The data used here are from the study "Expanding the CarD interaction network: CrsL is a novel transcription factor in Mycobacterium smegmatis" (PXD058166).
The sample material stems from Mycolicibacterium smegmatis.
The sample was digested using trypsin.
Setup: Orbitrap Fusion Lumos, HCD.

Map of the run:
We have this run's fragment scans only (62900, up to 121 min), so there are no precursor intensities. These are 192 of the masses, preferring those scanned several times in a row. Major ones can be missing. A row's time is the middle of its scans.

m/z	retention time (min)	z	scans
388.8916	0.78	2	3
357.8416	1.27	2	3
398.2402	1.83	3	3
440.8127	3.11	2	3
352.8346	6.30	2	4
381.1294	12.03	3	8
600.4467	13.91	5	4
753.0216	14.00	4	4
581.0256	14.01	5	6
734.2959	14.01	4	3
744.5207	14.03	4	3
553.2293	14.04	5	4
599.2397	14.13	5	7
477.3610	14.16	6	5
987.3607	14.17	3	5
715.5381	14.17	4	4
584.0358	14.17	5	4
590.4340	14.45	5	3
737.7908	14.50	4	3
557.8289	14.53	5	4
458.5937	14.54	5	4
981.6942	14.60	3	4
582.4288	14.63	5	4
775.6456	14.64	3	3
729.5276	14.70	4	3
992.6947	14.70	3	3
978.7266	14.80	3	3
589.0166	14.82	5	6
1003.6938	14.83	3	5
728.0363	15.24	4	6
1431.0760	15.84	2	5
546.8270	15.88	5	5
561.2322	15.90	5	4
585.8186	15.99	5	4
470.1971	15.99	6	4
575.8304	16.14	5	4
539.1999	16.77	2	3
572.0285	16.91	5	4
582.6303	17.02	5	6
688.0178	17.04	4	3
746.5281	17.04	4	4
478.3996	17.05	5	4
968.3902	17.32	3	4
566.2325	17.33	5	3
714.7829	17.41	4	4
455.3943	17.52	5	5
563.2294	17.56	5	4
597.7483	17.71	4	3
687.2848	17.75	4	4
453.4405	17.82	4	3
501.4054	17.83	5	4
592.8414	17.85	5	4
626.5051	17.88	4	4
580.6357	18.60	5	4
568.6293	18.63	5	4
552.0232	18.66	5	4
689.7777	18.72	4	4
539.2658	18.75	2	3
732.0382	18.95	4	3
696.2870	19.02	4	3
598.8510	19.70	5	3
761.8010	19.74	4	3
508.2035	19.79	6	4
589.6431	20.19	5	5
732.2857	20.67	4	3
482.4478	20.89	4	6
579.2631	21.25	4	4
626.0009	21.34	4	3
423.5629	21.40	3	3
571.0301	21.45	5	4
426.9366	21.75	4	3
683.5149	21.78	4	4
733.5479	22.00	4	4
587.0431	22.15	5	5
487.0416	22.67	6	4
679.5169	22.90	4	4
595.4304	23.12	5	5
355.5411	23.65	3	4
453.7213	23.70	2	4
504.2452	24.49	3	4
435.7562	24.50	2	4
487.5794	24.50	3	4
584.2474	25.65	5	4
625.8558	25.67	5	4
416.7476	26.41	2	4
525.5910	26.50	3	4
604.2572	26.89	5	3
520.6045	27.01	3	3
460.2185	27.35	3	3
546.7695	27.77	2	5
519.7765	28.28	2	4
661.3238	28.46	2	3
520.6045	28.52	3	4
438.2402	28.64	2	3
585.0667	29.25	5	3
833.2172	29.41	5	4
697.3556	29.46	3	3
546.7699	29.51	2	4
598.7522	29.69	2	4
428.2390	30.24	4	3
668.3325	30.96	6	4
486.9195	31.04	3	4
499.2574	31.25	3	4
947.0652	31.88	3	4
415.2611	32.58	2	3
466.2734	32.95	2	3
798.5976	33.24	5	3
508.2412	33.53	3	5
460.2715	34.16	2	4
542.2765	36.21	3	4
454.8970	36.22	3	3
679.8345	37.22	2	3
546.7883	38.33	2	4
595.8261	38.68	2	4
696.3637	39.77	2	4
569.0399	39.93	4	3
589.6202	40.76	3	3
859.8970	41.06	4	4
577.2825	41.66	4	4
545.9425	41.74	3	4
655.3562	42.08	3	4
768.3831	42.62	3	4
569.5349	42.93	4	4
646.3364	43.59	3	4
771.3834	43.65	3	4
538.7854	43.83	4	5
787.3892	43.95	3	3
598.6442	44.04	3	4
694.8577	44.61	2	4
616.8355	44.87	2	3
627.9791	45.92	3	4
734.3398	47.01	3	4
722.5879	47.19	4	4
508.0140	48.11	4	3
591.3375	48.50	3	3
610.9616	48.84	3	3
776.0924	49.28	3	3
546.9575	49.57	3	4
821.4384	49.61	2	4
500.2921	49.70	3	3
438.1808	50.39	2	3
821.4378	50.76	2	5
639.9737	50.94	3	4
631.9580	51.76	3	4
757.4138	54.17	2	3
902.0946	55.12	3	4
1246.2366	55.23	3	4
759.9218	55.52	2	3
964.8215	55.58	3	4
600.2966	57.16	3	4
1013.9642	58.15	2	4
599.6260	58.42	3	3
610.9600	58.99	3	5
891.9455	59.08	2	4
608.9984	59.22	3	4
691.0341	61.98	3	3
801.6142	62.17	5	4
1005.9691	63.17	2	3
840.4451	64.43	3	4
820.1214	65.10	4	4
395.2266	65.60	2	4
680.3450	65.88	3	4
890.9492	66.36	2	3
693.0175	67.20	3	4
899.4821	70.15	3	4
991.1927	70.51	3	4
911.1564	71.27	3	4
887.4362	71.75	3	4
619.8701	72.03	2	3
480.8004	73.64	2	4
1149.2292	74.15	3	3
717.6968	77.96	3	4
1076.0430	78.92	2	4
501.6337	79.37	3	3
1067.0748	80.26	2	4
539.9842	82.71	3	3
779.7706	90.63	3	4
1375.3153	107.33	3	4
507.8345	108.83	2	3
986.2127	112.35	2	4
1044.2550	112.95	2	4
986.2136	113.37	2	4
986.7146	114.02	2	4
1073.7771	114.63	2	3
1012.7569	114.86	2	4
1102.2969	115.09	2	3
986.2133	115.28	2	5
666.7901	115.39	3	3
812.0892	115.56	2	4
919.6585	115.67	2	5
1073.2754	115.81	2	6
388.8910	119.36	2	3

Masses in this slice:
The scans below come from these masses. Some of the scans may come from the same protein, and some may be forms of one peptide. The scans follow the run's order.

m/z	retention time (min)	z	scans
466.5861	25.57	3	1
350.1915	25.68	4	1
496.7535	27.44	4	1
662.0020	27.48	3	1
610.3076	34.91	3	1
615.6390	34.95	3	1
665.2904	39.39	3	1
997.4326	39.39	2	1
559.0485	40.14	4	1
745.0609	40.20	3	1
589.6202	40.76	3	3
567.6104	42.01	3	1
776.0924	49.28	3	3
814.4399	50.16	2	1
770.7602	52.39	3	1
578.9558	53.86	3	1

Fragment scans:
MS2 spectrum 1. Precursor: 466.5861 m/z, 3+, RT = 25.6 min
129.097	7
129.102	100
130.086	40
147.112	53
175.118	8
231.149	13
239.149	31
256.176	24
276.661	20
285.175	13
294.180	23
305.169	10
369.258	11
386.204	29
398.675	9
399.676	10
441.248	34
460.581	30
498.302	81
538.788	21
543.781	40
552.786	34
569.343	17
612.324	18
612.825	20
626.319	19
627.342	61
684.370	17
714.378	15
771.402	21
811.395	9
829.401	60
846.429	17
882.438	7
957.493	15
Peak assignments: 147.112 y1 +K, 294.180 y2 +F, 441.248 y3 +F, 569.343 y4 +K, 285.175 y4++, 684.370 y5 +D, 771.402 y6 +S, 386.204 y6++, 256.176 b2 +VR, 369.258 b3 +L, 498.302 b4 +E, 627.342 b5 +E, 714.378 b6 +S, 829.401 b7 +D, 957.493 b8 +K, 552.786 b9++ +F, 626.319 b10++ +F, 129.102 y1-H2O, 130.086 y1-NH3, 276.661 y4-NH3++, 882.438 y7-H2O, 239.149 b2-NH3, 305.169 b5-H2O++, 811.395 b7-H2O, 543.781 b9-H2O++, 460.581 parent-H2O+++
Proposed sequence: VRLEESDKFFK
Chance of being right: 99%
From: DNA-directed RNA polymerase subunit beta' (rpoC, A0QS66)

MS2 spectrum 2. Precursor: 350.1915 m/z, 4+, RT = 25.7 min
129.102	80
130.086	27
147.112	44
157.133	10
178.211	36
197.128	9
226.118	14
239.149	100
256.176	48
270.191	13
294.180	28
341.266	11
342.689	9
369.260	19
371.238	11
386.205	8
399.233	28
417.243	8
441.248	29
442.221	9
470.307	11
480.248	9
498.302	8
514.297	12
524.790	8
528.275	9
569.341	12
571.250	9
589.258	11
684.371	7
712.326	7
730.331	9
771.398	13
The same neutral mass as scan 1, at another charge and at about the same time. Shared peaks include scan 1's b4, y1, y2, y3, y4, y5, y6 and y6++.
Peak assignments: 147.112 y1 +K, 294.180 y2 +F, 441.248 y3 +F, 569.341 y4 +K, 684.371 y5 +D, 342.689 y5++, 771.398 y6 +S, 386.205 y6++, 256.176 b2 +VR, 369.260 b3 +L, 498.302 b4 +E, 129.102 y1-H2O, 130.086 y1-NH3, 239.149 b2-NH3, 341.266 a3, 470.307 a4, 270.191 int. RL, 399.233 int. RLE, 528.275 int. RLEE
Proposed sequence: VRLEESDKFFK
Chance of being right: 99%
From: DNA-directed RNA polymerase subunit beta' (rpoC, A0QS66)

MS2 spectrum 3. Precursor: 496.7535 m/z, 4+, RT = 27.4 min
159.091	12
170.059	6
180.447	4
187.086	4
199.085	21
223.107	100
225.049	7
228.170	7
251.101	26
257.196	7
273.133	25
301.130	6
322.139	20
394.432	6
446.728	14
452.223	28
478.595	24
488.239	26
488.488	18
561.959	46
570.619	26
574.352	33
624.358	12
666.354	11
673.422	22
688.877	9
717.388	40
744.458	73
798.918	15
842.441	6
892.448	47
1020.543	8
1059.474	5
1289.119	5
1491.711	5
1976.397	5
Peak assignments: 452.223 y3 +NYR, 666.354 y5 +TI, 892.448 y7 +PE, 446.728 y7++, 1020.543 y8 +K, 624.358 y10++ +VK, 688.877 y11++ +E, 717.388 y12++ +G, 478.595 y12+++, 798.918 y13++ +Y, 842.441 y14++ +S, 561.959 y14+++, 301.130 b2 +NW, 273.133 a2, 223.107 int. SY-CO, 228.170 int. VK, 251.101 int. SY, 257.196 int. KK, 159.091 imm. W
Proposed sequence: NWSYGEVKKPETINYR
Chance of being right: 99%
From: DNA-directed RNA polymerase subunit beta' (rpoC, A0QS66)

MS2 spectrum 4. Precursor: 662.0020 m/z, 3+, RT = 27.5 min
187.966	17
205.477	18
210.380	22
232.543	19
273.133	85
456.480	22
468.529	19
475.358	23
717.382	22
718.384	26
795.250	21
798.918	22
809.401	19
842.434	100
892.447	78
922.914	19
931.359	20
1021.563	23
The same neutral mass as scan 3, at another charge and at about the same time. The peaks in common include that scan's y7, y12++, y13++ and y14++.
Peak assignments: 892.447 y7, 717.382 y12++, 798.918 y13++ +Y, 842.434 y14++ +S, 273.133 a2
Proposed sequence: NWSYGEVKKPETINYR
Chance of being right: 90%
From: DNA-directed RNA polymerase subunit beta' (rpoC, A0QS66)

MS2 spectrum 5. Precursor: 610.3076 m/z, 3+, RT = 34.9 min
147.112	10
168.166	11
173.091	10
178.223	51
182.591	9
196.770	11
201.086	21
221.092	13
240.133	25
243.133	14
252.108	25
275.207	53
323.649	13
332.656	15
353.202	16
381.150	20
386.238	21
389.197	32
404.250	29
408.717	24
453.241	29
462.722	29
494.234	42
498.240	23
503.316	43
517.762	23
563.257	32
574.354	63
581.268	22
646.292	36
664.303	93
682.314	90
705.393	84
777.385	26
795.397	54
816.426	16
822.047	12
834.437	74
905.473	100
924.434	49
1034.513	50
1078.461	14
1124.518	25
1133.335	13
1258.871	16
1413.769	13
Peak assignments: 147.112 y1 +K, 275.207 y2 +K, 404.250 y3 +E, 503.316 y4 +V, 574.354 y5 +A, 705.393 y6 +M, 353.202 y6++, 834.437 y7 +E, 905.473 y8 +A, 453.241 y8++, 1034.513 y9 +E, 517.762 y9++, 252.108 b2 +HN, 381.150 b3 +E, 494.234 b4 +L, 581.268 b5 +S, 682.314 b6 +T, 795.397 b7 +L, 924.434 b8 +E, 462.722 b8++, 498.240 b9++ +A, 1124.518 b10 +E, 386.238 y3-H2O, 816.426 y7-H2O, 408.717 y7-H2O++, 563.257 b5-H2O, 664.303 b6-H2O, 332.656 b6-H2O++, 777.385 b7-H2O, 389.197 b7-H2O++, 173.091 int. EA-CO, 201.086 int. EA, 243.133 int. EL
Proposed sequence: HNELSTLEAEMAVEKK
Chance of being right: 99%
From: DNA-directed RNA polymerase subunit beta' (rpoC, A0QS66)

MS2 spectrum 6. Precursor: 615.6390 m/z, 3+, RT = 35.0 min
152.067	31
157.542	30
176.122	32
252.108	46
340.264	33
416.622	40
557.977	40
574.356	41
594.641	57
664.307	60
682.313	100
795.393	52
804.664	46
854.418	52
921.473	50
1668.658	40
Compared with scan 5, this peptide measures about 15.99 Da heavier. Recurring here: that scan's b2, b6, b7 and y5. Shifted by that mass: scan 5's y8 to 921.473.
Peak assignments: 574.356 y5, 921.473 y8 +AEM(+15.99), 854.418 y15++, 252.108 b2 +HN, 682.313 b6, 795.393 b7 +L, 664.307 b6-H2O
Proposed sequence: HNELSTLEAEM(+15.99)AVEKK
Chance of being right: 90%
From: DNA-directed RNA polymerase subunit beta' (rpoC, A0QS66)

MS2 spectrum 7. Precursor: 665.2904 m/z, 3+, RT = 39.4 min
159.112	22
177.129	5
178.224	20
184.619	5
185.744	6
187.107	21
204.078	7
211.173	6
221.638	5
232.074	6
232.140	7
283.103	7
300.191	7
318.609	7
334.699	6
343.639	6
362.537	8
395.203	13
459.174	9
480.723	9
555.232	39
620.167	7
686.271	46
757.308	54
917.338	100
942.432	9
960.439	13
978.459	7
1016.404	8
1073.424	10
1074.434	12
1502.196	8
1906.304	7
Peak assignments: 232.140 y2 +GR, 395.203 y3 +Y, 555.232 y4 +C(+57.02), 686.271 y5 +M, 343.639 y5++, 757.308 y6 +A, 917.338 y7 +C(+57.02), 459.174 y7++, 1016.404 y8 +V, 1073.424 y9 +G, 187.107 b2 +SV, 300.191 b3 +L, 978.459 b10, 960.439 b10-H2O, 159.112 a2, 204.078 int. C(+57.02)A-CO, 232.074 int. C(+57.02)A, 1074.434 y9 isotope
Proposed sequence: SVLTC(+57.02)TSATGVC(+57.02)AMC(+57.02)YGR
Chance of being right: 99%
From: DNA-directed RNA polymerase subunit beta' (rpoC, A0QS66)

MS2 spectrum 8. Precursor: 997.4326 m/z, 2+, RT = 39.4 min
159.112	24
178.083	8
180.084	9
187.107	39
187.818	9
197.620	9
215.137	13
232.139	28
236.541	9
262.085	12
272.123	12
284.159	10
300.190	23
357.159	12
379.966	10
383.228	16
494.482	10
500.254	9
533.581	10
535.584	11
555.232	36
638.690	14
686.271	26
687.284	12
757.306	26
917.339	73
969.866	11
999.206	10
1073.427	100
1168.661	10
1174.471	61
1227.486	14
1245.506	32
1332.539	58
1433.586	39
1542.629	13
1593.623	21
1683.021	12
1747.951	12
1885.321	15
The same neutral mass as scan 7, in a different charge state and at about the same time. The peaks in common include scan 7's b2, b3, y2, y4, y5, y6, y7 and y9.
Peak assignments: 232.139 y2 +GR, 555.232 y4 +C(+57.02)Y, 686.271 y5 +M, 757.306 y6 +A, 917.339 y7 +C(+57.02), 1073.427 y9 +GV, 1174.471 y10 +T, 1245.506 y11 +A, 1332.539 y12 +S, 1433.586 y13 +T, 1593.623 y14 +C(+57.02), 187.107 b2 +SV, 300.190 b3 +L, 1227.486 y11-H2O, 383.228 b4-H2O, 159.112 a2, 215.137 int. LT, 262.085 int. TC(+57.02)
Proposed sequence: SVLTC(+57.02)TSATGVC(+57.02)AMC(+57.02)YGR
Chance of being right: 99%
From: DNA-directed RNA polymerase subunit beta' (rpoC, A0QS66)

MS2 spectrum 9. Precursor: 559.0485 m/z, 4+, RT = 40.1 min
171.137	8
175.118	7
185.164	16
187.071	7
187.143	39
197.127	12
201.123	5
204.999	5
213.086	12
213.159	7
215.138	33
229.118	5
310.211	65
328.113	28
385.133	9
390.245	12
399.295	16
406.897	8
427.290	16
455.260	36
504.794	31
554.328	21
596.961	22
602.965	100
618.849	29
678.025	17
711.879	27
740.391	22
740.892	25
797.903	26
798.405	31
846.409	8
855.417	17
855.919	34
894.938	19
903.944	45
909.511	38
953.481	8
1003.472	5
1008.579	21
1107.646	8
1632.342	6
Peak assignments: 175.118 y1 +R, 390.245 y3 +SK, 909.511 y7, 455.260 y7++, 1008.579 y8 +V, 504.794 y8++, 1107.646 y9 +V, 554.328 y9++, 618.849 y10++ +E, 711.879 y12++ +GE, 740.391 y13++ +G, 797.903 y14++ +D, 855.417 y15++ +D, 903.944 y16++ +P, 602.965 y16+++, 953.481 y17++ +V, 215.138 b2 +IT, 427.290 b4 +IV, 846.409 y15-H2O++, 894.938 y16-H2O++, 197.127 b2-H2O, 310.211 b3-H2O, 187.143 a2, 399.295 a4, 185.164 int. IV-CO, 187.071 int. GE, 201.123 int. LS, 213.086 int. PD, 213.159 int. IV, 229.118 int. EV, 328.113 int. PDD, 385.133 int. PDDG, 740.892 y13++ isotope, 798.405 y14++ isotope, 855.919 y15++ isotope
Proposed sequence: ITIVPDDGGEEVVYDKLSKR
Chance of being right: 99%
From: DNA-directed RNA polymerase subunit beta' (rpoC, A0QS66)

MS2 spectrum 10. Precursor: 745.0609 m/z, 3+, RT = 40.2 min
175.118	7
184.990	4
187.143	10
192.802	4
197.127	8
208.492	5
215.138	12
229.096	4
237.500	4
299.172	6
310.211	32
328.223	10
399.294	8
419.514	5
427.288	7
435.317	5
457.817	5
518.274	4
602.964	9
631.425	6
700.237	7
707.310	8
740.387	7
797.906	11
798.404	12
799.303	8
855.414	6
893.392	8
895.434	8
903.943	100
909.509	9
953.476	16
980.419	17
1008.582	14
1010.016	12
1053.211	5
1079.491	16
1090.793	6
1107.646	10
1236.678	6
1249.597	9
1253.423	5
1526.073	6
Same neutral mass as scan 9, at another charge and at about the same time. The peaks in common include scan 9's y7, y8, y9, y13++, y14++, y15++, y16++ and y17++.
Peak assignments: 175.118 y1 +R, 631.425 y5, 909.509 y7 +YD, 1008.582 y8 +V, 1107.646 y9 +V, 1236.678 y10 +E, 740.387 y13++ +GGE, 797.906 y14++ +D, 855.414 y15++ +D, 903.943 y16++ +P, 953.476 y17++ +V, 1010.016 y18++ +I, 215.138 b2 +IT, 328.223 b3 +I, 427.288 b4 +V, 895.434 y16-NH3++, 197.127 b2-H2O, 310.211 b3-H2O, 187.143 a2, 399.294 a4, 798.404 y14++ isotope
Proposed sequence: ITIVPDDGGEEVVYDKLSKR
Chance of being right: 99%
From: DNA-directed RNA polymerase subunit beta' (rpoC, A0QS66)
Probable co-eluting peptide: LQGIVSWGSGC(+57.02)AQK [z=2] - 299.172 b3, 707.310 y7, 893.392 y8, 980.419 y9, 1079.491 y10, 1249.597 y12

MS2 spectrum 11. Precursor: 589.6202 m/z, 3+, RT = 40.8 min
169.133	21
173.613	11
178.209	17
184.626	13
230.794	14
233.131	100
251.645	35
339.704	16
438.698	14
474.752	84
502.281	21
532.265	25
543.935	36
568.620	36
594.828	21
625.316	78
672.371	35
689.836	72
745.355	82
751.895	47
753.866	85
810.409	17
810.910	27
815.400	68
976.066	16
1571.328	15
Peak assignments: 502.281 y4, 251.645 y4++, 474.752 y8++, 532.265 y9++ +D, 625.316 y11++ +SV, 689.836 y12++ +E, 753.866 y13++ +Q, 810.409 y14++ +L, 745.355 y13-NH3++, 233.131 a2, 810.910 y14++ isotope
Proposed sequence: M(+15.99)LQESVDALFDNGRR
Chance of being right: 99%
From: DNA-directed RNA polymerase subunit beta' (rpoC, A0QS66)

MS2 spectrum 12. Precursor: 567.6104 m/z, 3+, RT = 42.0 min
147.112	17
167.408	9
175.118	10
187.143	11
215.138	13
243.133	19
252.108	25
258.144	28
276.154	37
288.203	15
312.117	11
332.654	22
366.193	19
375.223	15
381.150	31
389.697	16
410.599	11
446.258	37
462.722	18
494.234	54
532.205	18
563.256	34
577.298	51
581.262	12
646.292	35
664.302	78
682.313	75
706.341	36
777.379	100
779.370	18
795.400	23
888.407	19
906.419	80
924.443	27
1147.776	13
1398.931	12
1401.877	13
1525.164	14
Compared with scan 5, this peptide measures about 128.09 Da lighter. The peaks in common include scan 5's b3, b4, b5, b6, b7, b8, b8++ and y1. Moved by the same mass: that scan's y3 to 276.154 (y2 here), y4 to 375.223 (y3 here), y5 to 446.258 (y4 here), y6 to 577.298 (y5 here), y7 to 706.341 (y6 here).
Peak assignments: 147.112 y1 +K, 276.154 y2 +E, 375.223 y3 +V, 446.258 y4 +A, 577.298 y5 +M, 706.341 y6 +E, 777.379 y7 +A, 906.419 y8 +E, 252.108 b2 +HN, 381.150 b3 +E, 494.234 b4 +L, 581.262 b5 +S, 682.313 b6 +T, 795.400 b7 +L, 924.443 b8 +E, 462.722 b8++, 258.144 y2-H2O, 888.407 y8-H2O, 563.256 b5-H2O, 664.302 b6-H2O, 332.654 b6-H2O++, 187.143 int. TL-CO, 215.138 int. TL, 243.133 int. EL
Proposed sequence: HNELSTLEAEMAVEK
Chance of being right: 99%
From: DNA-directed RNA polymerase subunit beta' (rpoC, A0QS66)

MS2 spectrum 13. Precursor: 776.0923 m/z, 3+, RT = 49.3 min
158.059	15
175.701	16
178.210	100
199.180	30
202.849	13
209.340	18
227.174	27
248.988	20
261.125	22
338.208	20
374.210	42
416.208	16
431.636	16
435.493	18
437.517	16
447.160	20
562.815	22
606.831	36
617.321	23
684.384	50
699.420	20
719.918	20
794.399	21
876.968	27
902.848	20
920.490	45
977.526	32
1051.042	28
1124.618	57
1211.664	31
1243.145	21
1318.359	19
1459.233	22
Peak assignments: 684.384 y6, 1124.618 y11, 562.815 y11++, 1211.664 y12 +S, 876.968 y17++, 920.490 y18++ +S, 227.174 b2 +IL, 374.210 b3 +M(+15.99), 199.180 a2
Proposed sequence: ILM(+15.99)LSSNNILSPASGKPLAMPR
Chance of being right: 90%
From: DNA-directed RNA polymerase subunit beta' (rpoC, A0QS66)

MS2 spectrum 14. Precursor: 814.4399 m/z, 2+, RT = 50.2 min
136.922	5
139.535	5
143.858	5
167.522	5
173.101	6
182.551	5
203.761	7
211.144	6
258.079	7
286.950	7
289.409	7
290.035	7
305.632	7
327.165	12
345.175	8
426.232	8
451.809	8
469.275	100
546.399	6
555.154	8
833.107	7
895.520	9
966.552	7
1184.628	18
Peak assignments: 469.275 y4, 895.520 y8, 966.552 y9 +A, 1184.628 y11 +SM, 345.175 b4, 327.165 b4-H2O, 426.232 b5-H2O
Proposed sequence: SGVTVSMADVLVPPQK
Chance of being right: 90%
From: DNA-directed RNA polymerase subunit beta' (rpoC, A0QS66)

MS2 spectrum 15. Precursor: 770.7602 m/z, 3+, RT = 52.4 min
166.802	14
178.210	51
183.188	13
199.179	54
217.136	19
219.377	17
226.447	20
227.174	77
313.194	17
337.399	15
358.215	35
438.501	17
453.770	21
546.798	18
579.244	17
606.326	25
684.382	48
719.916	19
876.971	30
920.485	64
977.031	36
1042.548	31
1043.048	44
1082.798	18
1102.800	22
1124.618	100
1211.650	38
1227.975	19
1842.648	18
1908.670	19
Against scan 13, the neutral mass is about 16.00 Da lighter. Recurring here: that scan's b2, y6, y11, y12, y17++ and y18++. Shifted by that mass: scan 13's b3 to 358.215.
Peak assignments: 684.382 y6, 1124.618 y11, 1211.650 y12 +S, 606.326 y12++, 876.971 y17++, 920.485 y18++ +S, 977.031 y19++ +L, 1042.548 y20++ +M, 227.174 b2 +IL, 358.215 b3 +M, 199.179 a2, 1043.048 y20++ isotope
Proposed sequence: ILMLSSNNILSPASGKPLAMPR
Chance of being right: 90%
From: DNA-directed RNA polymerase subunit beta' (rpoC, A0QS66)

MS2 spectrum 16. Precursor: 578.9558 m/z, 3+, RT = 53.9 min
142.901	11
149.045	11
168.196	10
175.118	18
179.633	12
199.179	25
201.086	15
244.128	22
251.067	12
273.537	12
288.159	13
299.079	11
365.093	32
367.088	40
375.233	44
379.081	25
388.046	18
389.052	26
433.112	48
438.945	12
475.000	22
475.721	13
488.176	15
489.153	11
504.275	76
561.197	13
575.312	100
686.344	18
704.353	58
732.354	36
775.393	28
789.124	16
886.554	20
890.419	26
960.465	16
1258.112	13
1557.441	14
Peak assignments: 175.118 y1 +R, 375.233 y3 +SL, 504.275 y4 +E, 575.312 y5 +A, 288.159 y5++, 704.353 y6 +E, 775.393 y7 +A, 890.419 y8 +D, 732.354 b6, 960.465 b8 +ID, 244.128 y4-NH3++, 686.344 y6-H2O, 199.179 a2, 201.086 int. AE
Proposed sequence: LIENFDIDAEAESLR
Chance of being right: 99%
From: DNA-directed RNA polymerase subunit beta' (rpoC, A0QS66)

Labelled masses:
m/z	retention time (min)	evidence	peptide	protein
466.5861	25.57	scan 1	VRLEESDKFFK	rpoC
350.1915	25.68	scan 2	VRLEESDKFFK	rpoC
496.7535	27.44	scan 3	NWSYGEVKKPETINYR	rpoC
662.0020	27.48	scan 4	NWSYGEVKKPETINYR	rpoC
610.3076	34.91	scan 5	HNELSTLEAEMAVEKK	rpoC
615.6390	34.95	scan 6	HNELSTLEAEM(+15.99)AVEKK	rpoC
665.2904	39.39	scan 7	SVLTC(+57.02)TSATGVC(+57.02)AMC(+57.02)YGR	rpoC
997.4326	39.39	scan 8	SVLTC(+57.02)TSATGVC(+57.02)AMC(+57.02)YGR	rpoC
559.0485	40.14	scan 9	ITIVPDDGGEEVVYDKLSKR	rpoC
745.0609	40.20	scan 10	ITIVPDDGGEEVVYDKLSKR	rpoC
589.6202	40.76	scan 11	M(+15.99)LQESVDALFDNGRR	rpoC
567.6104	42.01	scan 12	HNELSTLEAEMAVEK	rpoC
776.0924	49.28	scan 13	ILM(+15.99)LSSNNILSPASGKPLAMPR	rpoC
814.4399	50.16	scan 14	SGVTVSMADVLVPPQK	rpoC
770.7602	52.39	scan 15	ILMLSSNNILSPASGKPLAMPR	rpoC
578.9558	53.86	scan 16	LIENFDIDAEAESLR	rpoC

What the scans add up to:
- Scans 1, 2, 3, 4, 5, 6, 7, 8, 9, 10, 11, 12, 13, 14, 15 and 16: 10 peptides of DNA-directed RNA polymerase subunit beta' (rpoC, A0QS66). These scans cover residues 22-37, 145-160, 264-278, 373-387, 557-578, 726-741, 963-980 and 1054-1084 of its 1317 residues.